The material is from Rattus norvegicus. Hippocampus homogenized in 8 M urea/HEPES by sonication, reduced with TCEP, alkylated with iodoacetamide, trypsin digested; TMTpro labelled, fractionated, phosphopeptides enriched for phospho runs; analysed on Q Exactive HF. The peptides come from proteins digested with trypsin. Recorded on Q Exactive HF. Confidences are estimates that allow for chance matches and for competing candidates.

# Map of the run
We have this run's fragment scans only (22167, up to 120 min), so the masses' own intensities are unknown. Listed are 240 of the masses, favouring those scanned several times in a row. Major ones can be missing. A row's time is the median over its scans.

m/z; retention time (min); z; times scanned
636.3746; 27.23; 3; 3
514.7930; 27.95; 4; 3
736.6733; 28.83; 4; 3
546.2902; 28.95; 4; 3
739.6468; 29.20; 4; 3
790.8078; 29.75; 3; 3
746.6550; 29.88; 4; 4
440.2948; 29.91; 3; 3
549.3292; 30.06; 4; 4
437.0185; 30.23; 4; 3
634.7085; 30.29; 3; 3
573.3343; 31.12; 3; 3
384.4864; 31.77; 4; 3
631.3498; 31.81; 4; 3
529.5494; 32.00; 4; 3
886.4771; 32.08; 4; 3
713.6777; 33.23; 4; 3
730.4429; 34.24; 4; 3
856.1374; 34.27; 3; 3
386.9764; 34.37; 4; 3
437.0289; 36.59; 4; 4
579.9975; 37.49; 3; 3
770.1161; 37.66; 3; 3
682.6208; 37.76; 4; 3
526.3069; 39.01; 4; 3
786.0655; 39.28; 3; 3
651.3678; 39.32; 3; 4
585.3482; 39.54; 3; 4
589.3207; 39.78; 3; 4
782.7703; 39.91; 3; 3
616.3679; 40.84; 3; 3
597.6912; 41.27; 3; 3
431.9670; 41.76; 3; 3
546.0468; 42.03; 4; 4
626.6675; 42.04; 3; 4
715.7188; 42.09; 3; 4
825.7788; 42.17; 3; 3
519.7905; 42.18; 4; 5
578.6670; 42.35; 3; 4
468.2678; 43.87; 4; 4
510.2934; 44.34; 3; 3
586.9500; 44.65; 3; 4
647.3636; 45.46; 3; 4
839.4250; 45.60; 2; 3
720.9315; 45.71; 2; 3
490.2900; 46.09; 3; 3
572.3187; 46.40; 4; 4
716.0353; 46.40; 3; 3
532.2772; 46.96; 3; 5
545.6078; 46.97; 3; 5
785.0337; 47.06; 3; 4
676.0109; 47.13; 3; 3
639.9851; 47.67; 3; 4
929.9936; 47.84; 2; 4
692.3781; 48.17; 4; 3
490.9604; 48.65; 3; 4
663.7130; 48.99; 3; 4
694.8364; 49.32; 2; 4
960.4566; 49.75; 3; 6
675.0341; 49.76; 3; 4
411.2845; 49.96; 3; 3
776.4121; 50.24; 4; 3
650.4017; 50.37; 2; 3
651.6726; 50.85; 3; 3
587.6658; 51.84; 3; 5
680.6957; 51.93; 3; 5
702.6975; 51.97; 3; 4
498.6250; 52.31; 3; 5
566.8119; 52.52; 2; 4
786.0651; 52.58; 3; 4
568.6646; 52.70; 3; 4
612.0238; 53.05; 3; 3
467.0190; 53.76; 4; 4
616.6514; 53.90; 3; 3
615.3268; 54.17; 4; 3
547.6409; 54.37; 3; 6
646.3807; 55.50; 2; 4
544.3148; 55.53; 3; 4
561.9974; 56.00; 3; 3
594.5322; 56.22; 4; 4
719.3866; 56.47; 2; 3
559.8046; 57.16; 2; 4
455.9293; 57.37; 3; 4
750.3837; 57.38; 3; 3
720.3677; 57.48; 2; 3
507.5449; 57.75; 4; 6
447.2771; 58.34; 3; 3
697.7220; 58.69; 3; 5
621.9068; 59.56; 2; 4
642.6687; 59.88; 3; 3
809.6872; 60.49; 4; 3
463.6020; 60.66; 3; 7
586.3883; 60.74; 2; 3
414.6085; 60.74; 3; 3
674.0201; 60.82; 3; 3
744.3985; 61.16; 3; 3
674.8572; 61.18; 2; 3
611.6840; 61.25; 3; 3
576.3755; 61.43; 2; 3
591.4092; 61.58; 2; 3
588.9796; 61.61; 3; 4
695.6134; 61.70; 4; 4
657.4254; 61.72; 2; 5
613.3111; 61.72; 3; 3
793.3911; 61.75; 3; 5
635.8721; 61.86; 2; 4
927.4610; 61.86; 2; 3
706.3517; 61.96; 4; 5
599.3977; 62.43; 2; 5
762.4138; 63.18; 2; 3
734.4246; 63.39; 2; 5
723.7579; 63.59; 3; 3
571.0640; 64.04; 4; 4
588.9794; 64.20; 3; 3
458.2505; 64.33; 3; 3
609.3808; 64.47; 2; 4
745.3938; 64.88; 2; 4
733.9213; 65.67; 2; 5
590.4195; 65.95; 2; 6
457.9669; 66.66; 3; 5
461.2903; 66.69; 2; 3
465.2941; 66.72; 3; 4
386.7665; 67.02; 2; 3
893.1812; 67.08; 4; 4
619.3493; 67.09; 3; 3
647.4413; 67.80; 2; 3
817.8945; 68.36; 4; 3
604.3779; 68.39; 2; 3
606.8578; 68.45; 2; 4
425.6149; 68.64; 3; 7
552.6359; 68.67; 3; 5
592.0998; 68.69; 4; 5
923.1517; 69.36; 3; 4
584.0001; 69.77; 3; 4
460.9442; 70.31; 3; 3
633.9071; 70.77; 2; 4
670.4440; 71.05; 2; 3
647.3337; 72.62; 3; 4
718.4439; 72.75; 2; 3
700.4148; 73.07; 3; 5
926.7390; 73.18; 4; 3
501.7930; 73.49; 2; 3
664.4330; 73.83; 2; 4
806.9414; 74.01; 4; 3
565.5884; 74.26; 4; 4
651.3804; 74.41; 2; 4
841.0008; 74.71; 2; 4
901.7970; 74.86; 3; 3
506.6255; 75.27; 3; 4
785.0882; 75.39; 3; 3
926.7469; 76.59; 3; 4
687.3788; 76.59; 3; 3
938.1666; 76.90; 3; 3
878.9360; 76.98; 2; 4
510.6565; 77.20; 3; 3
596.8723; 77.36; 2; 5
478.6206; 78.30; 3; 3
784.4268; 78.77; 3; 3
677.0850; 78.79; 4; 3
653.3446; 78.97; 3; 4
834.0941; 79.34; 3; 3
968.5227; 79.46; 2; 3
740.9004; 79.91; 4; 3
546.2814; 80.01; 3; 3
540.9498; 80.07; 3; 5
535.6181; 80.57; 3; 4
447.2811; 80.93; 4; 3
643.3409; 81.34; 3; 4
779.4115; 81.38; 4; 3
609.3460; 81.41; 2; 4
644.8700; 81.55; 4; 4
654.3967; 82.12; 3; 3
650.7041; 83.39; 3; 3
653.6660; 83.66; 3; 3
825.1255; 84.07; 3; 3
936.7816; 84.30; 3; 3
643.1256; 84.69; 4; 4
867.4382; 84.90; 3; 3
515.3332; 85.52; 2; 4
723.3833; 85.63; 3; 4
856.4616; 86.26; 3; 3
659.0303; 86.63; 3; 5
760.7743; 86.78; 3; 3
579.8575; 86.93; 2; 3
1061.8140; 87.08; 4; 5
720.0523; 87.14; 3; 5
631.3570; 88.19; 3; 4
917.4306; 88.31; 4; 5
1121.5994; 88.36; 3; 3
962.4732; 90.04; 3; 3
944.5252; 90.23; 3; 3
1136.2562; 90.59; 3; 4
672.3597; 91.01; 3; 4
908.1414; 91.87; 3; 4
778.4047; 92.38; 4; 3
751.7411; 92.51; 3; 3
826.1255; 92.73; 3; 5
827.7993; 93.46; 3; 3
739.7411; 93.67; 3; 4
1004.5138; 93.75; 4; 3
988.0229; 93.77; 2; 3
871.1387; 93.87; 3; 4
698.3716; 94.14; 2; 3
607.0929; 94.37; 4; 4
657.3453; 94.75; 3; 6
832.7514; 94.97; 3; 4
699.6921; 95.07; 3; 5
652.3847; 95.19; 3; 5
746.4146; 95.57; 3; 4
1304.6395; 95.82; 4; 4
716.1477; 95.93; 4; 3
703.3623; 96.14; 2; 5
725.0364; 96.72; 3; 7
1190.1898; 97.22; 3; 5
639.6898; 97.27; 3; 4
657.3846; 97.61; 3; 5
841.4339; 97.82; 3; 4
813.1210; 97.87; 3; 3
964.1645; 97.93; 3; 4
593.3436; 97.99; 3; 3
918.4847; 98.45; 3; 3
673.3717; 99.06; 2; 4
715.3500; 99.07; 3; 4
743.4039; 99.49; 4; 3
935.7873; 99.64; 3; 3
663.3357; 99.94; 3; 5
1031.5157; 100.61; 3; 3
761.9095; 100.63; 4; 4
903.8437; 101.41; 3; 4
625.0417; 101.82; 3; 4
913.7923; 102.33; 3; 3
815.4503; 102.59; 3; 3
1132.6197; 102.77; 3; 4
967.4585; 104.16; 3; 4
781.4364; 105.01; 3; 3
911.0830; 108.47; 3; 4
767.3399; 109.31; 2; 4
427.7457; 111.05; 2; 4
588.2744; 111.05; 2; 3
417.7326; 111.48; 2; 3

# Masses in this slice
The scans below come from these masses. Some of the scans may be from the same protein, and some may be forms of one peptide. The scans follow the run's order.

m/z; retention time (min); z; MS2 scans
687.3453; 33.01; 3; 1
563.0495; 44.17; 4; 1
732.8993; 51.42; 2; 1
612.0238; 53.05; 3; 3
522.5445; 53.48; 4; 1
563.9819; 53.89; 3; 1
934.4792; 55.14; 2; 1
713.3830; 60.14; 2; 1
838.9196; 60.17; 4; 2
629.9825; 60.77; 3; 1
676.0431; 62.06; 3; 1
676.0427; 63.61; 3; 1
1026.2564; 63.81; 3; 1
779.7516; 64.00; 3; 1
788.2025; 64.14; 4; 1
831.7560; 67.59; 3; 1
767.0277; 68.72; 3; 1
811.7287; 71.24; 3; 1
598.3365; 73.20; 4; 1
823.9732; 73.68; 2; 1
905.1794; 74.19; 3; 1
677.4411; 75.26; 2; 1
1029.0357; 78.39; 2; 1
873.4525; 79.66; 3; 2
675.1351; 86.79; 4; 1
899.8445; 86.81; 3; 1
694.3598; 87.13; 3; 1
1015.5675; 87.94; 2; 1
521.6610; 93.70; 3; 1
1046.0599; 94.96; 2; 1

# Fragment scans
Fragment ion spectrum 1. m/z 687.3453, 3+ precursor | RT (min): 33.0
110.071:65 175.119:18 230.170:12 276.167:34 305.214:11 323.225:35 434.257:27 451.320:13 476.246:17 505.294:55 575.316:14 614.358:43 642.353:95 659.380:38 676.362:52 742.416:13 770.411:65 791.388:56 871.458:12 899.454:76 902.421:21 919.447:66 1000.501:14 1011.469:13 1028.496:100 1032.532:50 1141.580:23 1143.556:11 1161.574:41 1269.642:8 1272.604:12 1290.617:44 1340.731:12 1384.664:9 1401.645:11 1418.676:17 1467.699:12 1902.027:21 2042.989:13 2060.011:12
Leading candidate: [TMTpro]-EAHQEELQDTVAETR, 0.99
Identified fragments:
110.071 65 imm(H)
175.119 18 y1
230.170 12 ?
276.167 34 y2
305.214 11 cleaved tag
323.225 35 ?
434.257 27 b1
451.320 13 ?
476.246 17 y4
505.294 55 b2
575.316 14 y5
614.358 43 a3
642.353 95 b3
659.380 38 ?
676.362 52 y6
742.416 13 a4
770.411 65 b4
791.388 56 y7
871.458 12 a5
899.454 76 b5
902.421 21 y8-NH3
919.447 66 y8
1000.501 14 a6
1011.469 13 b6-NH3
1028.496 100 b6
1032.532 50 y9
1141.580 23 b7
1143.556 11 y10-H2O
1161.574 41 y10
1269.642 8 b8
1272.604 12 y11-H2O
1290.617 44 y11
1340.731 12 ?
1384.664 9 b9
1401.645 11 y12-NH3
1418.676 17 y12
1467.699 12 b10-H2O
1902.027 21 ?
2042.989 13 ?
2060.011 12 prec

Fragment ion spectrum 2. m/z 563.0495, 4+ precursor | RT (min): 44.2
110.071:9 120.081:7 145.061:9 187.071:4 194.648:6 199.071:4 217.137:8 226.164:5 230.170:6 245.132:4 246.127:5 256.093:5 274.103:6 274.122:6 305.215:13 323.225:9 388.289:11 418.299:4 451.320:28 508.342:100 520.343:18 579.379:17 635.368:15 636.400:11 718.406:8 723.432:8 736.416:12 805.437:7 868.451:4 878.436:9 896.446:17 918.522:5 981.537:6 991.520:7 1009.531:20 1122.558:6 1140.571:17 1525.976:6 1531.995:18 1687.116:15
Leading candidate: SK[TMTpro]DTC[Carbamidomethyl]IMISGESGAGK[TMTpro], 0.99
Identified fragments:
110.071 9 ?
120.081 7 ?
145.061 9 int(SG)
187.071 4 int(GE)
194.648 6 ?
199.071 4 ?
217.137 8 int(IM-CO)
226.164 5 y1++
230.170 6 ?
245.132 4 int(IM)
246.127 5 int(C[Carbamidomethyl]I-CO)
256.093 5 int(SGE-H2O)
274.103 6 int(SGE)
274.122 6 int(C[Carbamidomethyl]I)
305.215 13 cleaved tag
323.225 9 ?
388.289 11 ?
418.299 4 ?
451.320 28 y1
508.342 100 y2
520.343 18 b2
579.379 17 y3
635.368 15 b3
636.400 11 y4
718.406 8 b4-H2O
723.432 8 y5
736.416 12 b4
805.437 7 ?
868.451 4 a5
878.436 9 b5-H2O
896.446 17 b5
918.522 5 ?
981.537 6 a6
991.520 7 b6-H2O
1009.531 20 b6
1122.558 6 b7-H2O
1140.571 17 b7
1525.976 6 ?
1531.995 18 ?
1687.116 15 ?

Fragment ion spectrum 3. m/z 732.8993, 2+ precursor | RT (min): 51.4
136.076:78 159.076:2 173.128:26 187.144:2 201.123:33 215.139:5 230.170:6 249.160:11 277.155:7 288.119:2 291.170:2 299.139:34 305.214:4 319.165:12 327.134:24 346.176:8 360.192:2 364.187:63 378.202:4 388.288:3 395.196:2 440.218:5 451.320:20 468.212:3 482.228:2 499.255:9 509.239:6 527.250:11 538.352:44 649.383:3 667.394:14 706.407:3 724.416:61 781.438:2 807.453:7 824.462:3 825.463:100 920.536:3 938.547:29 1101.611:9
Leading candidate: SIYYITGESK[TMTpro], 0.99
Identified fragments:
136.076 78 imm(Y)
159.076 2 int(TG)
173.128 26 a2
187.144 2 int(IT-CO)
201.123 33 b2
215.139 5 int(IT)
230.170 6 ?
249.160 11 int(IY-CO)
277.155 7 int(IY)
288.119 2 int(TGE)
291.170 2 ?
299.139 34 int(YY-CO)
305.214 4 cleaved tag
319.165 12 ?
327.134 24 int(YY)
346.176 8 b3-H2O
360.192 2 int(YIT-H2O)
364.187 63 b3
378.202 4 int(YIT)
388.288 3 ?
395.196 2 ?
440.218 5 int(IYY)
451.320 20 y1
468.212 3 ?
482.228 2 ?
499.255 9 a4
509.239 6 b4-H2O
527.250 11 b4
538.352 44 y2
649.383 3 y3-H2O
667.394 14 y3
706.407 3 y4-H2O
724.416 61 y4
781.438 2 ?
807.453 7 y5-H2O
824.462 3 ?
825.463 100 y5
920.536 3 y6-H2O
938.547 29 y6
1101.611 9 y7

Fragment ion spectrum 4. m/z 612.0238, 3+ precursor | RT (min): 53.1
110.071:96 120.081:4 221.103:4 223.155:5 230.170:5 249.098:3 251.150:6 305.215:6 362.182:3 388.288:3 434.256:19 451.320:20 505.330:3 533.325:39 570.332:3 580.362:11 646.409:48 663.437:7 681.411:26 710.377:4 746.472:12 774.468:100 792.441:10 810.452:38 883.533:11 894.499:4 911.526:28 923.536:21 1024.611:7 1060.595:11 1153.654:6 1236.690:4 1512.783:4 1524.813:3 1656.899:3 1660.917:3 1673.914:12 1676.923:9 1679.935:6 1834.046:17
Leading candidate: [TMTpro]-EVLQHLETEK[TMTpro], 0.99
Identified fragments:
110.071 96 imm(H)
120.081 4 ?
221.103 4 ?
223.155 5 int(HL-CO)
230.170 5 ?
249.098 3 ?
251.150 6 int(HL)
305.215 6 cleaved tag
362.182 3 ?
388.288 3 ?
434.256 19 b1
451.320 20 y1
505.330 3 a2
533.325 39 b2
570.332 3 ?
580.362 11 y2
646.409 48 b3
663.437 7 ?
681.411 26 y3
710.377 4 ?
746.472 12 a4
774.468 100 b4
792.441 10 y4-H2O
810.452 38 y4
883.533 11 a5
894.499 4 b5-NH3
911.526 28 b5
923.536 21 y5
1024.611 7 b6
1060.595 11 y6
1153.654 6 b7
1236.690 4 b8-H2O
1512.783 4 ?
1524.813 3 ?
1656.899 3 ?
1660.917 3 ?
1673.914 12 ?
1676.923 9 ?
1679.935 6 ?
1834.046 17 prec

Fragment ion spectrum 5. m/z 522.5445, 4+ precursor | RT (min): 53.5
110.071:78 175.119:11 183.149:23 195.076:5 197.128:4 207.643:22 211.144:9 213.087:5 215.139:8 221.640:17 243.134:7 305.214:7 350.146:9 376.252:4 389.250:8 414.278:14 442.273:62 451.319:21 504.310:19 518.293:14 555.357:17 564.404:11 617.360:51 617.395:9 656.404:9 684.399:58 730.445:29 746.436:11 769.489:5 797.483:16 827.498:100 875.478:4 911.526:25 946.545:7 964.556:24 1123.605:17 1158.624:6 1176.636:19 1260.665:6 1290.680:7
Leading candidate: [TMTpro]-HLEINPDHPIVETLR, 0.99
Identified fragments:
110.071 78 imm(H)
175.119 11 y1
183.149 23 int(PI-CO)
195.076 5 ?
197.128 4 int(TL-H2O)
207.643 22 ?
211.144 9 int(PI)
213.087 5 int(PD)
215.139 8 int(TL)
221.640 17 b1++
243.134 7 int(LE)
305.214 7 cleaved tag
350.146 9 int(PDH)
376.252 4 ?
389.250 8 y3
414.278 14 a1
442.273 62 b1
451.319 21 ?
504.310 19 ?
518.293 14 y4
555.357 17 b2
564.404 11 ?
617.360 51 y5
617.395 9 ?
656.404 9 a3
684.399 58 b3
730.445 29 y6
746.436 11 ?
769.489 5 a4
797.483 16 b4
827.498 100 y7
875.478 4 ?
911.526 25 b5
946.545 7 y8-H2O
964.556 24 y8
1123.605 17 b7
1158.624 6 y10-H2O
1176.636 19 y10
1260.665 6 b8
1290.680 7 y11

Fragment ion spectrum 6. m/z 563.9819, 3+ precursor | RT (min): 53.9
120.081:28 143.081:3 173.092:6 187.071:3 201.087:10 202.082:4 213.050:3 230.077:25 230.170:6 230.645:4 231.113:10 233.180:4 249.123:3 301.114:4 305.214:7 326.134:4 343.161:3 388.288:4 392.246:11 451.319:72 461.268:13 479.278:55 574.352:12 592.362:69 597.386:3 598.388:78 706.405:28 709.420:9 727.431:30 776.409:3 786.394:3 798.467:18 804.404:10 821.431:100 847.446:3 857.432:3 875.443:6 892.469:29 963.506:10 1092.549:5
Leading candidate: [TMTpro]-SSINDAAEFK[TMTpro], 0.99
Identified fragments:
120.081 28 imm(F)
143.081 3 int(AA)
173.092 6 int(AE-CO)
187.071 3 int(DA)
201.087 10 int(AE)
202.082 4 int(ND-CO)
213.050 3 ?
230.077 25 int(ND)
230.170 6 ?
230.645 4 ?
231.113 10 ?
233.180 4 ?
249.123 3 ?
301.114 4 int(NDA)
305.214 7 cleaved tag
326.134 4 ?
343.161 3 int(IND)
388.288 4 ?
392.246 11 b1
451.319 72 y1
461.268 13 b2-H2O
479.278 55 b2
574.352 12 b3-H2O
592.362 69 b3
597.386 3 ?
598.388 78 y2
706.405 28 b4
709.420 9 y3-H2O
727.431 30 y3
776.409 3 ?
786.394 3 ?
798.467 18 y4
804.404 10 b5-NH3
821.431 100 b5
847.446 3 ?
857.432 3 ?
875.443 6 b6-NH3
892.469 29 b6
963.506 10 b7
1092.549 5 b8

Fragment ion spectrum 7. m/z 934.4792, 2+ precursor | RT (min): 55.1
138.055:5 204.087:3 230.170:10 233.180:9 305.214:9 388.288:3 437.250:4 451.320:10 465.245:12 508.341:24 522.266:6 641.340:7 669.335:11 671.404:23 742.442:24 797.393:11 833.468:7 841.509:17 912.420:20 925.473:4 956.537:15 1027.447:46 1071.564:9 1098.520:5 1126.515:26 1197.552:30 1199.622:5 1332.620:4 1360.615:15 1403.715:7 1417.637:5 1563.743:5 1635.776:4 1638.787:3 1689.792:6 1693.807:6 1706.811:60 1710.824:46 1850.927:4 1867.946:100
Leading candidate: [TMTpro]-C[Carbamidomethyl]GFQDDVAYGK[TMTpro], 0.99
Identified fragments:
138.055 5 ?
204.087 3 ?
230.170 10 ?
233.180 9 ?
305.214 9 cleaved tag
388.288 3 ?
437.250 4 a1
451.320 10 y1
465.245 12 b1
508.341 24 y2
522.266 6 b2
641.340 7 a3
669.335 11 b3
671.404 23 y3
742.442 24 y4
797.393 11 b4
833.468 7 ?
841.509 17 y5
912.420 20 b5
925.473 4 prec-H2O++
956.537 15 y6
1027.447 46 b6
1071.564 9 y7
1098.520 5 a7
1126.515 26 b7
1197.552 30 b8
1199.622 5 y8
1332.620 4 a9
1360.615 15 b9
1403.715 7 y10
1417.637 5 b10
1563.743 5 ?
1635.776 4 ?
1638.787 3 ?
1689.792 6 ?
1693.807 6 ?
1706.811 60 ?
1710.824 46 ?
1850.927 4 ?
1867.946 100 prec

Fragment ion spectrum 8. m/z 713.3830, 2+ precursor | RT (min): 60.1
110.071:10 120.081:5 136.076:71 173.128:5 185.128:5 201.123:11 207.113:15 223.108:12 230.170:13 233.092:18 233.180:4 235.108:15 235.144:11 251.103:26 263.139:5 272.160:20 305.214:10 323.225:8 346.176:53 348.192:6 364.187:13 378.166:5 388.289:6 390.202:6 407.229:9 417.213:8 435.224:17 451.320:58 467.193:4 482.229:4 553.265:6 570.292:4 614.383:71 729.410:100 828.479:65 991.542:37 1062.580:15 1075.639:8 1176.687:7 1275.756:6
Leading candidate: YSLAYVDYK[TMTpro], 0.99
Identified fragments:
110.071 10 ?
120.081 5 ?
136.076 71 imm(Y)
173.128 5 int(SL-CO)
185.128 5 int(LA)
201.123 11 int(SL)
207.113 15 int(AY-CO)
223.108 12 a2
230.170 13 ?
233.092 18 b2-H2O
233.180 4 ?
235.108 15 int(AY)
235.144 11 int(YV-CO)
251.103 26 b2
263.139 5 int(YV)
272.160 20 int(SLA)
305.214 10 cleaved tag
323.225 8 ?
346.176 53 b3-H2O
348.192 6 int(LAY)
364.187 13 b3
378.166 5 int(YVD)
388.289 6 ?
390.202 6 ?
407.229 9 a4
417.213 8 b4-H2O
435.224 17 b4
451.320 58 y1
467.193 4 ?
482.229 4 ?
553.265 6 ?
570.292 4 ?
614.383 71 y2
729.410 100 y3
828.479 65 y4
991.542 37 y5
1062.580 15 y6
1075.639 8 ?
1176.687 7 ?
1275.756 6 ?

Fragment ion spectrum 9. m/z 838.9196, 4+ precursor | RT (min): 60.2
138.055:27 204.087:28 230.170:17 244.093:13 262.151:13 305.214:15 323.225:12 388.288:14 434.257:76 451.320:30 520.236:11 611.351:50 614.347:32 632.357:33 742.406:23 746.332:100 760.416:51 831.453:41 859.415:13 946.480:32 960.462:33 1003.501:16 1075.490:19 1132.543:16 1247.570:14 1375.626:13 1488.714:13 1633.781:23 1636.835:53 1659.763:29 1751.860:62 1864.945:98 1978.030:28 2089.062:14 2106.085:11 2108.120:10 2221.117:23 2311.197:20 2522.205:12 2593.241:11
Leading candidate: [TMTpro]-EPTQADGEDQILDK[TMTpro]EDTLPEEESR, 0.99
Identified fragments:
138.055 27 ?
204.087 28 ?
230.170 17 ?
244.093 13 int(DQ)
262.151 13 y2
305.214 15 cleaved tag
323.225 12 ?
388.288 14 ?
434.257 76 b1
451.320 30 ?
520.236 11 y4
611.351 50 ?
614.347 32 b3-H2O
632.357 33 b3
742.406 23 b4-H2O
746.332 100 y6
760.416 51 b4
831.453 41 b5
859.415 13 y7
946.480 32 b6
960.462 33 y8
1003.501 16 b7
1075.490 19 y9
1132.543 16 b8
1247.570 14 b9
1375.626 13 b10
1488.714 13 b11
1633.781 23 ?
1636.835 53 y11
1659.763 29 ?
1751.860 62 y12
1864.945 98 y13
1978.030 28 y14
2089.062 14 y15-NH3
2106.085 11 y15
2108.120 10 ?
2221.117 23 y16
2311.197 20 ?
2522.205 12 y19
2593.241 11 y20

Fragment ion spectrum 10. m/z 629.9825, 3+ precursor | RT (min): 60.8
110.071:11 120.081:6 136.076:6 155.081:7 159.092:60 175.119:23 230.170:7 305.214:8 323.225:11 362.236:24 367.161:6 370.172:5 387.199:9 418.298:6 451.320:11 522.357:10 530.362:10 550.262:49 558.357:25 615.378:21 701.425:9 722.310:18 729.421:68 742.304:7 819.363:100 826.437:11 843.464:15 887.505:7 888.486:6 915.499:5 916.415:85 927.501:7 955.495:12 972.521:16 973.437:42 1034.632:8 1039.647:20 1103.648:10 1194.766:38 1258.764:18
Leading candidate: [TMTpro]-GPVGNWGPPGDYPDR, 0.99
Identified fragments:
110.071 11 ?
120.081 6 ?
136.076 6 imm(Y)
155.081 7 int(GP)
159.092 60 imm(W)
175.119 23 y1
230.170 7 ?
305.214 8 cleaved tag
323.225 11 ?
362.236 24 b1
367.161 6 int(PPGD)
370.172 5 y3-NH3
387.199 9 y3
418.298 6 ?
451.320 11 ?
522.357 10 ?
530.362 10 a3
550.262 49 y4
558.357 25 b3
615.378 21 b4
701.425 9 a5
722.310 18 y6
729.421 68 b5
742.304 7 ?
819.363 100 y7
826.437 11 ?
843.464 15 ?
887.505 7 a6
888.486 6 ?
915.499 5 b6
916.415 85 y8
927.501 7 ?
955.495 12 b7-NH3
972.521 16 b7
973.437 42 y9
1034.632 8 ?
1039.647 20 ?
1103.648 10 ?
1194.766 38 ?
1258.764 18 ?

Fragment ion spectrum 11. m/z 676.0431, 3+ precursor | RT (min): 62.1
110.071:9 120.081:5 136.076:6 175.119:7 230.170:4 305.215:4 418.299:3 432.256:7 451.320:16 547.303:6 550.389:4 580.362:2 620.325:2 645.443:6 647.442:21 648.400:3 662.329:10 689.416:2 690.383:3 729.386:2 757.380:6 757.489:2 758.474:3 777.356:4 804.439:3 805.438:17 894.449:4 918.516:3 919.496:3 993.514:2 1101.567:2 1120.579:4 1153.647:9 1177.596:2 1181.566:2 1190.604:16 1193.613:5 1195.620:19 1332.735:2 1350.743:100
Leading candidate: [TMTpro]-GSAGVELN[Deamidated]SMQPVK[TMTpro], 0.95
Identified fragments:
110.071 9 ?
120.081 5 ?
136.076 6 ?
175.119 7 ?
230.170 4 ?
305.215 4 cleaved tag
418.299 3 ?
432.256 7 ?
451.320 16 y1
547.303 6 ?
550.389 4 y2
580.362 2 ?
620.325 2 ?
645.443 6 ?
647.442 21 y3
648.400 3 ?
662.329 10 ?
689.416 2 ?
690.383 3 ?
729.386 2 ?
757.380 6 ?
757.489 2 y4-H2O
758.474 3 y4-NH3
777.356 4 ?
804.439 3 ?
805.438 17 b6
894.449 4 ?
918.516 3 b7
919.496 3 ?
993.514 2 ?
1101.567 2 ?
1120.579 4 b9
1153.647 9 ?
1177.596 2 ?
1181.566 2 ?
1190.604 16 ?
1193.613 5 ?
1195.620 19 ?
1332.735 2 ?
1350.743 100 ?

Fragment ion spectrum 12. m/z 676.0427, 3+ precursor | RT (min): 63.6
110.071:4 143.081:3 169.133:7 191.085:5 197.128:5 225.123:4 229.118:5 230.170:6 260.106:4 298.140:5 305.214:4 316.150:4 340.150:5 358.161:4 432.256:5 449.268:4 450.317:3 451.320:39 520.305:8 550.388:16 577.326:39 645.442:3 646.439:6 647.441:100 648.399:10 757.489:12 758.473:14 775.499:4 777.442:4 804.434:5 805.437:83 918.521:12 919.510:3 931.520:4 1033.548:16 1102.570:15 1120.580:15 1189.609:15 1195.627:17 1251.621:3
The same precursor as scan 11, but 2 min later. The peaks in common include scan 11's b6, b7, b9, y1, y2 and y3.
Leading candidate: [TMTpro]-GSAGVELN[Deamidated]SMQPVK[TMTpro], 0.98
Identified fragments:
110.071 4 ?
143.081 3 ?
169.133 7 int(PV-CO)
191.085 5 ?
197.128 5 int(PV)
225.123 4 ?
229.118 5 int(VE)
230.170 6 ?
260.106 4 int(MQ)
298.140 5 int(LN[Deamidated]S-H2O)
305.214 4 cleaved tag
316.150 4 int(LN[Deamidated]S)
340.150 5 int(ELN[Deamidated]-H2O)
358.161 4 int(ELN[Deamidated])
432.256 5 ?
449.268 4 b2
450.317 3 ?
451.320 39 y1
520.305 8 b3
550.388 16 y2
577.326 39 b4
645.442 3 ?
646.439 6 ?
647.441 100 y3
648.399 10 ?
757.489 12 y4-H2O
758.473 14 y4-NH3
775.499 4 y4
777.442 4 a6
804.434 5 ?
805.437 83 b6
918.521 12 b7
919.510 3 ?
931.520 4 ?
1033.548 16 b8
1102.570 15 b9-H2O
1120.580 15 b9
1189.609 15 ?
1195.627 17 ?
1251.621 3 b10

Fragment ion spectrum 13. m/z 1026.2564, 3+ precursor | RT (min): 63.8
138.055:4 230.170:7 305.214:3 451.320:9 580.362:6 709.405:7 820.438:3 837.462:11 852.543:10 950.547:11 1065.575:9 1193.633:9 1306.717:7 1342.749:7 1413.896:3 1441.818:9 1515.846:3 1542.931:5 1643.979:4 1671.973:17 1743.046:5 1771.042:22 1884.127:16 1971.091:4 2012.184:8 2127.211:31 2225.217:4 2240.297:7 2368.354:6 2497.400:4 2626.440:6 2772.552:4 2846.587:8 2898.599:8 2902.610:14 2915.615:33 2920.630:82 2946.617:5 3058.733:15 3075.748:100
Leading candidate: [TMTpro]-K[TMTpro]DK[TMTpro]EEEVIQDIQEEK[TMTpro], 0.99
Identified fragments:
138.055 4 ?
230.170 7 ?
305.214 3 cleaved tag
451.320 9 y1
580.362 6 y2
709.405 7 y3
820.438 3 y4-NH3
837.462 11 y4
852.543 10 b2
950.547 11 y5
1065.575 9 y6
1193.633 9 y7
1306.717 7 y8
1342.749 7 ?
1413.896 3 b4
1441.818 9 ?
1515.846 3 ?
1542.931 5 b5
1643.979 4 a6
1671.973 17 b6
1743.046 5 a7
1771.042 22 b7
1884.127 16 b8
1971.091 4 ?
2012.184 8 b9
2127.211 31 b10
2225.217 4 y13
2240.297 7 b11
2368.354 6 b12
2497.400 4 b13
2626.440 6 b14
2772.552 4 ?
2846.587 8 ?
2898.599 8 ?
2902.610 14 ?
2915.615 33 ?
2920.630 82 ?
2946.617 5 ?
3058.733 15 ?
3075.748 100 ?

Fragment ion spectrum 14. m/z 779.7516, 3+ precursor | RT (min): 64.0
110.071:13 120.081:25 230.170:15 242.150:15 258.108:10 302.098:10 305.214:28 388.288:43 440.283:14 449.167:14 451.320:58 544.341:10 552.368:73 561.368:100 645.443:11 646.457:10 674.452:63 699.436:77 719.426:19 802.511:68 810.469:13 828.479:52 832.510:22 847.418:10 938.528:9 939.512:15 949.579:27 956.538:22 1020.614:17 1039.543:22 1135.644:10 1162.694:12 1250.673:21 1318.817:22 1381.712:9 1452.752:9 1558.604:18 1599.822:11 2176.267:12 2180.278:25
Leading candidate: K[TMTpro]QIQFADDMQEFTK[TMTpro], 0.99
Identified fragments:
110.071 13 ?
120.081 25 imm(F)
230.170 15 ?
242.150 15 int(QI)
258.108 10 int(QE)
302.098 10 int(ADD)
305.214 28 cleaved tag
388.288 43 ?
440.283 14 ?
449.167 14 int(FADD)
451.320 58 y1
544.341 10 b2-NH3
552.368 73 y2
561.368 100 b2
645.443 11 ?
646.457 10 a3
674.452 63 b3
699.436 77 y3
719.426 19 ?
802.511 68 b4
810.469 13 y4-H2O
828.479 52 y4
832.510 22 ?
847.418 10 ?
938.528 9 y5-H2O
939.512 15 y5-NH3
949.579 27 b5
956.538 22 y5
1020.614 17 b6
1039.543 22 ?
1135.644 10 b7
1162.694 12 ?
1250.673 21 b8
1318.817 22 ?
1381.712 9 b9
1452.752 9 ?
1558.604 18 ?
1599.822 11 ?
2176.267 12 ?
2180.278 25 ?

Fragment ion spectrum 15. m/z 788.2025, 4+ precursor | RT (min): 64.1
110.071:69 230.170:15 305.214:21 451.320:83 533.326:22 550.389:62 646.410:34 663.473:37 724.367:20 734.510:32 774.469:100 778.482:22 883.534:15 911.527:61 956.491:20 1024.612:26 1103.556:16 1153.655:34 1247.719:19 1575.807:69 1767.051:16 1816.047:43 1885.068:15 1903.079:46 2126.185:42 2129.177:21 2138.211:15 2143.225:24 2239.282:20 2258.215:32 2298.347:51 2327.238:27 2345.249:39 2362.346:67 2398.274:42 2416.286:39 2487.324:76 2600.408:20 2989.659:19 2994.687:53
Against scan 4, the neutral mass is about 1315.73 Da heavier. Recurring here: that scan's b2, b3, b4, b5, b6, b7 and y1. Moved by the same mass: scan 4's y4 to 2126.185 (y14 here), y5 to 2239.282 (y15 here).
Leading candidate: [TMTpro]-EVLQHLETEK[TMTpro]SPEESAALVK[TMTpro], 0.99
Identified fragments:
110.071 69 imm(H)
230.170 15 ?
305.214 21 cleaved tag
451.320 83 y1
533.326 22 b2
550.389 62 y2
646.410 34 b3
663.473 37 y3
724.367 20 ?
734.510 32 y4
774.469 100 b4
778.482 22 ?
883.534 15 a5
911.527 61 b5
956.491 20 ?
1024.612 26 b6
1103.556 16 ?
1153.655 34 b7
1247.719 19 y9
1575.807 69 ?
1767.051 16 y11
1816.047 43 b10
1885.068 15 b11-H2O
1903.079 46 b11
2126.185 42 y14
2129.177 21 b13
2138.211 15 ?
2143.225 24 ?
2239.282 20 y15
2258.215 32 b14
2298.347 51 ?
2327.238 27 b15-H2O
2345.249 39 b15
2362.346 67 ?
2398.274 42 b16-H2O
2416.286 39 b16
2487.324 76 b17
2600.408 20 b18
2989.659 19 ?
2994.687 53 ?

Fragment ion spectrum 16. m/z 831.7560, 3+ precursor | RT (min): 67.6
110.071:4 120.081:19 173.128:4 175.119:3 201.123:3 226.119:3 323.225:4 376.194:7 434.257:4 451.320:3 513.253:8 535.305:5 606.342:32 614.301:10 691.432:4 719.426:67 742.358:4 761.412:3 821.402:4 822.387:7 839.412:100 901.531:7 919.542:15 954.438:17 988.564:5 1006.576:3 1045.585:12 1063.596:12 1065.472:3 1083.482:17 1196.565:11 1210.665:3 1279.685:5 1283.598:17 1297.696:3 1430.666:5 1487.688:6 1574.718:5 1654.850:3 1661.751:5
Leading candidate: [TMTpro]-ETALLSSGFSLEDPQTHSNR, 0.99
Identified fragments:
110.071 4 imm(H)
120.081 19 imm(F)
173.128 4 int(LS-CO)
175.119 3 y1
201.123 3 int(LS)
226.119 3 int(PQ)
323.225 4 ?
376.194 7 y3
434.257 4 b1
451.320 3 ?
513.253 8 y4
535.305 5 b2
606.342 32 b3
614.301 10 y5
691.432 4 a4
719.426 67 b4
742.358 4 y6
761.412 3 ?
821.402 4 y7-H2O
822.387 7 y7-NH3
839.412 100 y7
901.531 7 b6-H2O
919.542 15 b6
954.438 17 y8
988.564 5 b7-H2O
1006.576 3 b7
1045.585 12 b8-H2O
1063.596 12 b8
1065.472 3 y9-H2O
1083.482 17 y9
1196.565 11 y10
1210.665 3 b9
1279.685 5 b10-H2O
1283.598 17 y11
1297.696 3 b10
1430.666 5 y12
1487.688 6 y13
1574.718 5 y14
1654.850 3 b13
1661.751 5 y15

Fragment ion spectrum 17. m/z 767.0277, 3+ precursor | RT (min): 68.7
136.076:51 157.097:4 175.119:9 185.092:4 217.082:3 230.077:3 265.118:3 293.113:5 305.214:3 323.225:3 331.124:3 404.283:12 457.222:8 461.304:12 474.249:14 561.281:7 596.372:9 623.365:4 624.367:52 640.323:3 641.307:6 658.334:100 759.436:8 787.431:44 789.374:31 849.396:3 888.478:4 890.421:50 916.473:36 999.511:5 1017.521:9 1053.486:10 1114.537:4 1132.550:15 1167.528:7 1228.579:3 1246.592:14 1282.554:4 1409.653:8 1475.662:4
Leading candidate: [TMTpro]-VGYYETDNYTMPSPAMR, 0.99
Identified fragments:
136.076 51 imm(Y)
157.097 4 int(PS-CO)
175.119 9 y1
185.092 4 int(PS)
217.082 3 int(TD)
230.077 3 int(DN)
265.118 3 int(YT)
293.113 5 int(YE)
305.214 3 cleaved tag
323.225 3 ?
331.124 3 int(TDN)
404.283 12 b1
457.222 8 y4-NH3
461.304 12 b2
474.249 14 y4
561.281 7 y5
596.372 9 a3
623.365 4 ?
624.367 52 b3
640.323 3 y6-H2O
641.307 6 y6-NH3
658.334 100 y6
759.436 8 a4
787.431 44 b4
789.374 31 y7
849.396 3 ?
888.478 4 a5
890.421 50 y8
916.473 36 b5
999.511 5 b6-H2O
1017.521 9 b6
1053.486 10 y9
1114.537 4 b7-H2O
1132.550 15 b7
1167.528 7 y10
1228.579 3 b8-H2O
1246.592 14 b8
1282.554 4 y11
1409.653 8 b9
1475.662 4 ?

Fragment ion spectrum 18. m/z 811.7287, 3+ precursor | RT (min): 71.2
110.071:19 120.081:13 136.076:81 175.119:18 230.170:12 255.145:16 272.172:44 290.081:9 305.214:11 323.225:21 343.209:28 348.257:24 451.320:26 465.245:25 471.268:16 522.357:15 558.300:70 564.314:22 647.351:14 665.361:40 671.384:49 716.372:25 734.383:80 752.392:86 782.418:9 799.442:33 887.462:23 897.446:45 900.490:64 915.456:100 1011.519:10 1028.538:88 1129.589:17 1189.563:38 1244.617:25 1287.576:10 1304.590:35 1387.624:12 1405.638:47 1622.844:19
Leading candidate: [TMTpro]-C[Carbamidomethyl]VTSYLTDC[Carbamidomethyl]ETQLSQAPR, 0.99
Identified fragments:
110.071 19 ?
120.081 13 ?
136.076 81 imm(Y)
175.119 18 y1
230.170 12 ?
255.145 16 y2-NH3
272.172 44 y2
290.081 9 int(C[Carbamidomethyl]E)
305.214 11 cleaved tag
323.225 21 ?
343.209 28 y3
348.257 24 ?
451.320 26 ?
465.245 25 b1
471.268 16 y4
522.357 15 ?
558.300 70 y5
564.314 22 b2
647.351 14 b3-H2O
665.361 40 b3
671.384 49 y6
716.372 25 ?
734.383 80 b4-H2O
752.392 86 b4
782.418 9 y7-NH3
799.442 33 y7
887.462 23 a5
897.446 45 b5-H2O
900.490 64 y8
915.456 100 b5
1011.519 10 y9-H2O
1028.538 88 b6
1129.589 17 b7
1189.563 38 y10
1244.617 25 b8
1287.576 10 y11-NH3
1304.590 35 y11
1387.624 12 y12-H2O
1405.638 47 y12
1622.844 19 ?

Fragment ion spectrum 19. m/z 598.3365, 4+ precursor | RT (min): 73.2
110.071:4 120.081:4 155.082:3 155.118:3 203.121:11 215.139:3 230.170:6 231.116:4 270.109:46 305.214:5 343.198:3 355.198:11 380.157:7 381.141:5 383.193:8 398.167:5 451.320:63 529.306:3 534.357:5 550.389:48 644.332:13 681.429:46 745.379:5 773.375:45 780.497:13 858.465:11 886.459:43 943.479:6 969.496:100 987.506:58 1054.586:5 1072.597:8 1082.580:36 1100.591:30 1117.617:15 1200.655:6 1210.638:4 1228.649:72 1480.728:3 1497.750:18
Leading candidate: [TMTpro]-SHDEITIQPGDIVMVK[TMTpro], 0.99
Identified fragments:
110.071 4 imm(H)
120.081 4 ?
155.082 3 int(PG)
155.118 3 ?
203.121 11 int(VM-CO)
215.139 3 int(IT)
230.170 6 ?
231.116 4 int(VM)
270.109 46 int(PGD)
305.214 5 cleaved tag
343.198 3 int(TIQ)
355.198 11 ?
380.157 7 ?
381.141 5 ?
383.193 8 int(PGDI)
398.167 5 int(QPGD)
451.320 63 y1
529.306 3 b2
534.357 5 ?
550.389 48 y2
644.332 13 b3
681.429 46 y3
745.379 5 a4
773.375 45 b4
780.497 13 y4
858.465 11 a5
886.459 43 b5
943.479 6 ?
969.496 100 b6-H2O
987.506 58 b6
1054.586 5 ?
1072.597 8 a7
1082.580 36 b7-H2O
1100.591 30 b7
1117.617 15 ?
1200.655 6 a8
1210.638 4 b8-H2O
1228.649 72 b8
1480.728 3 b11-NH3
1497.750 18 b11

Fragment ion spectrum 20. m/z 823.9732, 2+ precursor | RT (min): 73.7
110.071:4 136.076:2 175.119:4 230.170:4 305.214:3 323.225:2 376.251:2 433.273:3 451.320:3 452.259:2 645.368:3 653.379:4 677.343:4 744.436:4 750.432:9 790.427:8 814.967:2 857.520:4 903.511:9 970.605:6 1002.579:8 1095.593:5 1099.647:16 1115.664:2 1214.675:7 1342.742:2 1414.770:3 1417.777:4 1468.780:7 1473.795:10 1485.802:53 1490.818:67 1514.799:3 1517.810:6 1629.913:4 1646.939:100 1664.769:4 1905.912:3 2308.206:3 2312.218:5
Leading candidate: [TMTpro]-QDELIVLNVSGR, 0.99
Identified fragments:
110.071 4 ?
136.076 2 ?
175.119 4 y1
230.170 4 ?
305.214 3 cleaved tag
323.225 2 ?
376.251 2 ?
433.273 3 b1
451.320 3 ?
452.259 2 ?
645.368 3 y6
653.379 4 ?
677.343 4 b3
744.436 4 y7
750.432 9 ?
790.427 8 b4
814.967 2 prec-H2O++
857.520 4 y8
903.511 9 b5
970.605 6 y9
1002.579 8 b6
1095.593 5 ?
1099.647 16 y10
1115.664 2 b7
1214.675 7 y11
1342.742 2 ?
1414.770 3 ?
1417.777 4 ?
1468.780 7 ?
1473.795 10 ?
1485.802 53 ?
1490.818 67 ?
1514.799 3 ?
1517.810 6 ?
1629.913 4 ?
1646.939 100 prec
1664.769 4 ?
1905.912 3 ?
2308.206 3 ?
2312.218 5 ?

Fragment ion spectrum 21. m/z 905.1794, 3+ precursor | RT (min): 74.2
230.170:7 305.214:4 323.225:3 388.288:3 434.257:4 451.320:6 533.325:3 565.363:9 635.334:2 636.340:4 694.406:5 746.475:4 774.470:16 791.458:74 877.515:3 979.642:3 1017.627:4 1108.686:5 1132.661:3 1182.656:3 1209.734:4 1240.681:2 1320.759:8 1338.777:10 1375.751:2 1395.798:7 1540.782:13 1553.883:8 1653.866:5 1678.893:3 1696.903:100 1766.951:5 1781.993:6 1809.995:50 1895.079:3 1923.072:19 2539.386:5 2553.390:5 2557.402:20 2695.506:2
Leading candidate: [TMTpro]-ELK[TMTpro]ETEGWDILPENK[TMTpro], 0.99
Identified fragments:
230.170 7 ?
305.214 4 cleaved tag
323.225 3 ?
388.288 3 ?
434.257 4 b1
451.320 6 y1
533.325 3 ?
565.363 9 y2
635.334 2 ?
636.340 4 ?
694.406 5 y3
746.475 4 ?
774.470 16 ?
791.458 74 y4
877.515 3 ?
979.642 3 b3
1017.627 4 y6
1108.686 5 b4
1132.661 3 y7
1182.656 3 ?
1209.734 4 b5
1240.681 2 ?
1320.759 8 b6-H2O
1338.777 10 b6
1375.751 2 y9
1395.798 7 b7
1540.782 13 ?
1553.883 8 ?
1653.866 5 ?
1678.893 3 b9-H2O
1696.903 100 b9
1766.951 5 ?
1781.993 6 a10
1809.995 50 b10
1895.079 3 a11
1923.072 19 b11
2539.386 5 ?
2553.390 5 ?
2557.402 20 ?
2695.506 2 ?

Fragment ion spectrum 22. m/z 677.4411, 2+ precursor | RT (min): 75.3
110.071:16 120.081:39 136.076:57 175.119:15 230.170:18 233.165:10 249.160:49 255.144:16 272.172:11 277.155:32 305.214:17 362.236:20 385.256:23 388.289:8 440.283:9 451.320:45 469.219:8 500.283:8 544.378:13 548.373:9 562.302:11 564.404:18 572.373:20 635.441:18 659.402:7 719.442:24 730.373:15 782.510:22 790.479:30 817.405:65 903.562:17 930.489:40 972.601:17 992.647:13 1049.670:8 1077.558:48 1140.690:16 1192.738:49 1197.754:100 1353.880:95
Leading candidate: [TMTpro]-GPIFALK[TMTpro], 0.75
Identified fragments:
110.071 16 ?
120.081 39 imm(F)
136.076 57 ?
175.119 15 ?
230.170 18 ?
233.165 10 ?
249.160 49 ?
255.144 16 ?
272.172 11 ?
277.155 32 ?
305.214 17 cleaved tag
362.236 20 b1
385.256 23 ?
388.289 8 ?
440.283 9 ?
451.320 45 y1
469.219 8 ?
500.283 8 ?
544.378 13 a3
548.373 9 ?
562.302 11 ?
564.404 18 y2
572.373 20 b3
635.441 18 y3
659.402 7 ?
719.442 24 b4
730.373 15 ?
782.510 22 y4
790.479 30 b5
817.405 65 ?
903.562 17 b6
930.489 40 ?
972.601 17 ?
992.647 13 y6
1049.670 8 ?
1077.558 48 ?
1140.690 16 ?
1192.738 49 ?
1197.754 100 ?
1353.880 95 prec

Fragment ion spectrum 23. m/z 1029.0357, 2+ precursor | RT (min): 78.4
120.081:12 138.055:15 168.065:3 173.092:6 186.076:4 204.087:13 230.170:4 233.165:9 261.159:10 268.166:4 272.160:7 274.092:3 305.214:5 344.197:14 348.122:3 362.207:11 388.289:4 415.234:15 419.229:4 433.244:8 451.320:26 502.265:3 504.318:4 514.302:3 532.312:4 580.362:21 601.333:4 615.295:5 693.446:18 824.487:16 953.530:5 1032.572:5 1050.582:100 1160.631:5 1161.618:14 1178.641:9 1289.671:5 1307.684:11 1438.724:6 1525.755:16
Leading candidate: FLTAVSMEQPEMLEK[TMTpro], 0.99
Identified fragments:
120.081 12 imm(F)
138.055 15 ?
168.065 3 ?
173.092 6 int(TA)
186.076 4 ?
204.087 13 ?
230.170 4 ?
233.165 9 a2
261.159 10 b2
268.166 4 ?
272.160 7 int(TAV)
274.092 3 ?
305.214 5 cleaved tag
344.197 14 b3-H2O
348.122 3 int(SME)
362.207 11 b3
388.289 4 ?
415.234 15 b4-H2O
419.229 4 ?
433.244 8 b4
451.320 26 y1
502.265 3 ?
504.318 4 a5
514.302 3 b5-H2O
532.312 4 b5
580.362 21 y2
601.333 4 b6-H2O
615.295 5 ?
693.446 18 y3
824.487 16 y4
953.530 5 y5
1032.572 5 y6-H2O
1050.582 100 y6
1160.631 5 y7-H2O
1161.618 14 y7-NH3
1178.641 9 y7
1289.671 5 y8-H2O
1307.684 11 y8
1438.724 6 y9
1525.755 16 y10

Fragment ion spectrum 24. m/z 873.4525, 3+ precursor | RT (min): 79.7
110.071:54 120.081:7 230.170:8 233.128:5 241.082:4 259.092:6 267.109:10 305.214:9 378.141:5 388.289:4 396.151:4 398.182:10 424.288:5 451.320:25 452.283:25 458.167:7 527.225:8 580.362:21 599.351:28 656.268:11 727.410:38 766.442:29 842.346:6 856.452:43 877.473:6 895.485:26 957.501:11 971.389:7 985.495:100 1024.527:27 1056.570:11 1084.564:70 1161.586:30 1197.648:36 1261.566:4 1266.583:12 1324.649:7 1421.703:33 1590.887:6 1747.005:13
Leading candidate: [TMTpro]-FFQEEVIPYHEEWEK[TMTpro], 0.99
Identified fragments:
110.071 54 imm(H)
120.081 7 imm(F)
230.170 8 ?
233.128 5 ?
241.082 4 int(EE-H2O)
259.092 6 int(EE)
267.109 10 int(HE)
305.214 9 cleaved tag
378.141 5 int(HEE-H2O)
388.289 4 ?
396.151 4 int(HEE)
398.182 10 int(PYH)
424.288 5 a1
451.320 25 y1
452.283 25 b1
458.167 7 ?
527.225 8 int(PYHE)
580.362 21 y2
599.351 28 b2
656.268 11 int(PYHEE)
727.410 38 b3
766.442 29 y3
842.346 6 int(PYHEEW)
856.452 43 b4
877.473 6 y4-H2O
895.485 26 y4
957.501 11 a5
971.389 7 ?
985.495 100 b5
1024.527 27 y5
1056.570 11 a6
1084.564 70 b6
1161.586 30 y6
1197.648 36 b7
1261.566 4 ?
1266.583 12 ?
1324.649 7 y7
1421.703 33 y8
1590.887 6 ?
1747.005 13 ?

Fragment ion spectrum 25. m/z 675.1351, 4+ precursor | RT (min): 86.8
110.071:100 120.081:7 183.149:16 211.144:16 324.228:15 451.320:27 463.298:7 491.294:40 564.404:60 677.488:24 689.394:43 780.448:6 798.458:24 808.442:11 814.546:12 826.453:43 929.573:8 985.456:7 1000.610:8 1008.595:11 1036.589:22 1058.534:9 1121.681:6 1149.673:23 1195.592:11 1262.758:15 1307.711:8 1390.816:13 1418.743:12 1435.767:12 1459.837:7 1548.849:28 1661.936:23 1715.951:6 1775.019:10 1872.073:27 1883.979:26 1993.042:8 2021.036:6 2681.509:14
Leading candidate: [TMTpro]-WPTHPLLIQC[Carbamidomethyl]FADHILK[TMTpro], 0.99
Identified fragments:
110.071 100 imm(H)
120.081 7 imm(F)
183.149 16 int(PL-CO)
211.144 16 int(PL)
324.228 15 int(PLL)
451.320 27 y1
463.298 7 a1
491.294 40 b1
564.404 60 y2
677.488 24 y3
689.394 43 b3
780.448 6 ?
798.458 24 a4
808.442 11 b4-H2O
814.546 12 y4
826.453 43 b4
929.573 8 y5
985.456 7 ?
1000.610 8 y6
1008.595 11 a6
1036.589 22 b6
1058.534 9 ?
1121.681 6 a7
1149.673 23 b7
1195.592 11 ?
1262.758 15 b8
1307.711 8 y8
1390.816 13 b9
1418.743 12 y9-NH3
1435.767 12 y9
1459.837 7 ?
1548.849 28 y10
1661.936 23 y11
1715.951 6 ?
1775.019 10 y12
1872.073 27 y13
1883.979 26 b13
1993.042 8 a14
2021.036 6 b14
2681.509 14 ?

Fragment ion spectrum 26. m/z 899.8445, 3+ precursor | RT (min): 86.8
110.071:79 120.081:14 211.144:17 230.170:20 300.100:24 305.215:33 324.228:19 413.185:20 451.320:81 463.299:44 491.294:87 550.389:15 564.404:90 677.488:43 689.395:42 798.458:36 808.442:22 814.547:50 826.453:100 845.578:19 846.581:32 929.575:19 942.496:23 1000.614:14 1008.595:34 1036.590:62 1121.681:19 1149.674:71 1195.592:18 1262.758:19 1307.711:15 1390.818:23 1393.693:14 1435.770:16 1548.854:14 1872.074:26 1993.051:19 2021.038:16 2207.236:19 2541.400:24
Same neutral mass as scan 25, in a different charge state and at about the same time. The peaks in common include that scan's y3, y4, y5, y6, y8, y9, y10 and y13.
Leading candidate: [TMTpro]-WPTHPLLIQC[Carbamidomethyl]FADHILK[TMTpro], 0.99
Identified fragments:
110.071 79 imm(H)
120.081 14 imm(F)
211.144 17 int(PL)
230.170 20 ?
300.100 24 ?
305.215 33 cleaved tag
324.228 19 int(PLL)
413.185 20 ?
451.320 81 y1
463.299 44 a1
491.294 87 b1
550.389 15 ?
564.404 90 y2
677.488 43 y3
689.395 42 b3
798.458 36 a4
808.442 22 b4-H2O
814.547 50 y4
826.453 100 b4
845.578 19 ?
846.581 32 ?
929.575 19 y5
942.496 23 b13++
1000.614 14 y6
1008.595 34 a6
1036.590 62 b6
1121.681 19 a7
1149.674 71 b7
1195.592 18 ?
1262.758 19 b8
1307.711 15 y8
1390.818 23 b9
1393.693 14 ?
1435.770 16 y9
1548.854 14 y10
1872.074 26 y13
1993.051 19 a14
2021.038 16 b14
2207.236 19 y16
2541.400 24 ?

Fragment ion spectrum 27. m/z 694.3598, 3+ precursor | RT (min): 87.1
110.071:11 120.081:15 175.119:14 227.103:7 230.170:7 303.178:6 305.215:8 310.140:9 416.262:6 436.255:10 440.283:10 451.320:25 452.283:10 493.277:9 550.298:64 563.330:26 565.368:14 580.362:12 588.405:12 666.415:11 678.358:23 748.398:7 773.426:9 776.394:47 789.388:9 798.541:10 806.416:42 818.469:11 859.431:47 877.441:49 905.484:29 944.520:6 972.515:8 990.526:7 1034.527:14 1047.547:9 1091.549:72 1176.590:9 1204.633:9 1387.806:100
Leading candidate: [TMTpro]-MGGPETLGEVQDFLQR, 0.99
Identified fragments:
110.071 11 ?
120.081 15 imm(F)
175.119 14 y1
227.103 7 int(PE)
230.170 7 ?
303.178 6 y2
305.215 8 cleaved tag
310.140 9 ?
416.262 6 y3
436.255 10 b1
440.283 10 ?
451.320 25 ?
452.283 10 ?
493.277 9 b2
550.298 64 b3
563.330 26 y4
565.368 14 ?
580.362 12 ?
588.405 12 ?
666.415 11 ?
678.358 23 y5
748.398 7 a5
773.426 9 ?
776.394 47 b5
789.388 9 y6-NH3
798.541 10 ?
806.416 42 y6
818.469 11 ?
859.431 47 b6-H2O
877.441 49 b6
905.484 29 y7
944.520 6 ?
972.515 8 b7-H2O
990.526 7 b7
1034.527 14 y8
1047.547 9 b8
1091.549 72 y9
1176.590 9 b9
1204.633 9 y10
1387.806 100 ?

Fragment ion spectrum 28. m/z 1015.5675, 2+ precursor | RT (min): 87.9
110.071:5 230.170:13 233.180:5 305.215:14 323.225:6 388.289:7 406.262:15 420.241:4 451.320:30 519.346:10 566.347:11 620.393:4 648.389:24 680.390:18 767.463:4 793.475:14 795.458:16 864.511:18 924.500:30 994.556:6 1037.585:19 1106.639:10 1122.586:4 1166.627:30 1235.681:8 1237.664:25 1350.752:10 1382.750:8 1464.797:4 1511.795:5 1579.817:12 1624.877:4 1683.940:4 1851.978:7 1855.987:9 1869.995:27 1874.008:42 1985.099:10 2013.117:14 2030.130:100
Leading candidate: [TMTpro]-TLEFELEALNDK[TMTpro], 0.99
Identified fragments:
110.071 5 ?
230.170 13 ?
233.180 5 ?
305.215 14 cleaved tag
323.225 6 ?
388.289 7 ?
406.262 15 b1
420.241 4 ?
451.320 30 y1
519.346 10 b2
566.347 11 y2
620.393 4 a3
648.389 24 b3
680.390 18 y3
767.463 4 a4
793.475 14 y4
795.458 16 b4
864.511 18 y5
924.500 30 b5
994.556 6 ?
1037.585 19 b6
1106.639 10 y7
1122.586 4 ?
1166.627 30 b7
1235.681 8 y8
1237.664 25 b8
1350.752 10 b9
1382.750 8 y9
1464.797 4 b10
1511.795 5 y10
1579.817 12 b11
1624.877 4 y11
1683.940 4 ?
1851.978 7 ?
1855.987 9 ?
1869.995 27 ?
1874.008 42 ?
1985.099 10 ?
2013.117 14 ?
2030.130 100 prec

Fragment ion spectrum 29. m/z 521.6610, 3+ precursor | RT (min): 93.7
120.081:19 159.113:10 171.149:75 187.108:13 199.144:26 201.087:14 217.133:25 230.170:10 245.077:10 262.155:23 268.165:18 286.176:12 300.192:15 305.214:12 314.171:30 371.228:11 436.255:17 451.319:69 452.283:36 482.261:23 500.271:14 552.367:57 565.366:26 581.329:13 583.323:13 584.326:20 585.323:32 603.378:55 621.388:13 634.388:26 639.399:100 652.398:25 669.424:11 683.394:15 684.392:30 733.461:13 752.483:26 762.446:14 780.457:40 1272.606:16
Leading candidate: VVSVIAELLSTK[TMTpro], 0.99
Identified fragments:
120.081 19 ?
159.113 10 ?
171.149 75 a2
187.108 13 ?
199.144 26 b2
201.087 14 ?
217.133 25 ?
230.170 10 ?
245.077 10 ?
262.155 23 ?
268.165 18 b3-H2O
286.176 12 b3
300.192 15 int(SVI)
305.214 12 cleaved tag
314.171 30 int(IAE)
371.228 11 int(SVIA)
436.255 17 ?
451.319 69 y1
452.283 36 ?
482.261 23 ?
500.271 14 ?
552.367 57 y2
565.366 26 ?
581.329 13 ?
583.323 13 ?
584.326 20 ?
585.323 32 ?
603.378 55 ?
621.388 13 y3-H2O
634.388 26 ?
639.399 100 y3
652.398 25 ?
669.424 11 ?
683.394 15 ?
684.392 30 ?
733.461 13 ?
752.483 26 y4
762.446 14 ?
780.457 40 ?
1272.606 16 ?

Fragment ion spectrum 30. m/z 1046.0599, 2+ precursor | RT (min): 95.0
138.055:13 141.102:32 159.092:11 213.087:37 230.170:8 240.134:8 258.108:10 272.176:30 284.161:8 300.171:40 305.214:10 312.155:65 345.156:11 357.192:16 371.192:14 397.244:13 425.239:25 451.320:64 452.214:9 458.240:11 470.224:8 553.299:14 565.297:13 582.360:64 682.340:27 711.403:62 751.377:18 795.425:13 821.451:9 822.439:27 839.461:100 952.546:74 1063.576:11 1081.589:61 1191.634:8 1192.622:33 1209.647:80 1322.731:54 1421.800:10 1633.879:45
Leading candidate: LWGTPDVIQEIQEMK[TMTpro], 0.99
Identified fragments:
138.055 13 ?
141.102 32 ?
159.092 11 imm(W)
213.087 37 int(PD)
230.170 8 ?
240.134 8 ?
258.108 10 int(QE)
272.176 30 a2
284.161 8 ?
300.171 40 b2
305.214 10 cleaved tag
312.155 65 int(PDV)
345.156 11 int(WGT)
357.192 16 b3
371.192 14 int(IQE)
397.244 13 ?
425.239 25 int(PDVI)
451.320 64 y1
452.214 9 ?
458.240 11 b4
470.224 8 ?
553.299 14 int(PDVIQ)
565.297 13 ?
582.360 64 y2
682.340 27 int(PDVIQE)
711.403 62 y3
751.377 18 b7-H2O
795.425 13 ?
821.451 9 y4-H2O
822.439 27 y4-NH3
839.461 100 y4
952.546 74 y5
1063.576 11 y6-H2O
1081.589 61 y6
1191.634 8 y7-H2O
1192.622 33 y7-NH3
1209.647 80 y7
1322.731 54 y8
1421.800 10 y9
1633.879 45 y11

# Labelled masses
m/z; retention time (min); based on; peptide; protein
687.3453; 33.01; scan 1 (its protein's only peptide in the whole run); [TMTpro]-EAHQEELQDTVAETR; Fam184b (rests on one peptide)
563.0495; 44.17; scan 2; SK[TMTpro]DTC[Carbamidomethyl]IMISGESGAGK[TMTpro]; Myo1d
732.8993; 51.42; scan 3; SIYYITGESK[TMTpro]; Hsp90ab1
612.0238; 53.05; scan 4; [TMTpro]-EVLQHLETEK[TMTpro]; Rabggta
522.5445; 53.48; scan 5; [TMTpro]-HLEINPDHPIVETLR; Hsp90ab1
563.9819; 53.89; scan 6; [TMTpro]-SSINDAAEFK[TMTpro]; Myo1d
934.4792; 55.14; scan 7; [TMTpro]-C[Carbamidomethyl]GFQDDVAYGK[TMTpro]; Myo1d
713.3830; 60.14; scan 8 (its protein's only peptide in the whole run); YSLAYVDYK[TMTpro]; Tomm34 (rests on one peptide)
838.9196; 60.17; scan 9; [TMTpro]-EPTQADGEDQILDK[TMTpro]EDTLPEEESR; Epb41l2
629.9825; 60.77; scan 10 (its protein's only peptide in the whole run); [TMTpro]-GPVGNWGPPGDYPDR; Prrc2a (rests on one peptide)
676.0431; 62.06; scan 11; [TMTpro]-GSAGVELN[Deamidated]SMQPVK[TMTpro]; Slc2a3
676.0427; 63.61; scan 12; [TMTpro]-GSAGVELN[Deamidated]SMQPVK[TMTpro]; Slc2a3
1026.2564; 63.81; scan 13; [TMTpro]-K[TMTpro]DK[TMTpro]EEEVIQDIQEEK[TMTpro]; Epb41l2
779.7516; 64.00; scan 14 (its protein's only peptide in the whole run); K[TMTpro]QIQFADDMQEFTK[TMTpro]; Ahcyl1 (rests on one peptide)
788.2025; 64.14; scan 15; [TMTpro]-EVLQHLETEK[TMTpro]SPEESAALVK[TMTpro]; Rabggta
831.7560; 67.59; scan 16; [TMTpro]-ETALLSSGFSLEDPQTHSNR; Hsp90ab1
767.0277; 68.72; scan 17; [TMTpro]-VGYYETDNYTMPSPAMR; Faah
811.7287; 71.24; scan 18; [TMTpro]-C[Carbamidomethyl]VTSYLTDC[Carbamidomethyl]ETQLSQAPR; Faah
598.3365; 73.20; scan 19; [TMTpro]-SHDEITIQPGDIVMVK[TMTpro]; a variant or close relative of Itsn1
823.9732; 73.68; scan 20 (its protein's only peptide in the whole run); [TMTpro]-QDELIVLNVSGR; Kcnd3 (rests on one peptide)
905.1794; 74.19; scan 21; [TMTpro]-ELK[TMTpro]ETEGWDILPENK[TMTpro]; Dnpep
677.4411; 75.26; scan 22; [TMTpro]-GPIFALK[TMTpro] (uncertain); Tbl1xr1, if the peptide is right
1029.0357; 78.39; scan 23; FLTAVSMEQPEMLEK[TMTpro]; Gstk1
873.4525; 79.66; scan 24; [TMTpro]-FFQEEVIPYHEEWEK[TMTpro]; Acadl
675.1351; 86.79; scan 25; [TMTpro]-WPTHPLLIQC[Carbamidomethyl]FADHILK[TMTpro]; Fech
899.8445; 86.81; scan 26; [TMTpro]-WPTHPLLIQC[Carbamidomethyl]FADHILK[TMTpro]; Fech
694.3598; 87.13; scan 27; [TMTpro]-MGGPETLGEVQDFLQR; Fech
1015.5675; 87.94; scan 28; [TMTpro]-TLEFELEALNDK[TMTpro]; Itsn1
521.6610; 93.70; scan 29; VVSVIAELLSTK[TMTpro]; Myo1d
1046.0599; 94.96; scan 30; LWGTPDVIQEIQEMK[TMTpro]; Slc2a3

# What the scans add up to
- Scans 2, 6, 7 and 29: 4 peptides of Unconventional myosin-Id (Myo1d, Q63357). These scans cover residues 93-108, 239-248, 296-307 and 666-676 of its 1006 residues.
- Scans 3, 5 and 16: 3 peptides of Heat shock protein HSP 90-beta (Hsp90ab1, P34058). These scans cover residues 482-491, 625-639 and 660-679 of its 724 residues.
- Scans 4 and 15: 2 peptides of Geranylgeranyl transferase type-2 subunit alpha (Rabggta, Q08602). These scans cover residues 71-90 of its 567 residues.
- Scans 9 and 13: 2 peptides of Erythrocyte membrane protein band 4.1-like 2 (Epb41l2, A0A0G2K162). These scans cover residues 101-124 and 165-179 of its 1048 residues.
- Scans 11, 12 and 30: 2 peptides of Solute carrier family 2, facilitated glucose transporter member 3 (Slc2a3, Q07647). These scans cover residues 229-243 and 474-487 of its 493 residues.
- Scans 17 and 18: 2 peptides of Fatty-acid amide hydrolase 1 (Faah, P97612). These scans cover residues 113-130 and 327-343 of its 579 residues.
- Scans 19 and 28: 2 peptides of Intersectin-1 (Itsn1, Q9WVE9) or of its close relatives.
- Scans 25, 26 and 27: 2 peptides of Ferrochelatase (Fech, A0A8I6GEM4). These scans cover residues 106-121 and 257-273 of its 453 residues.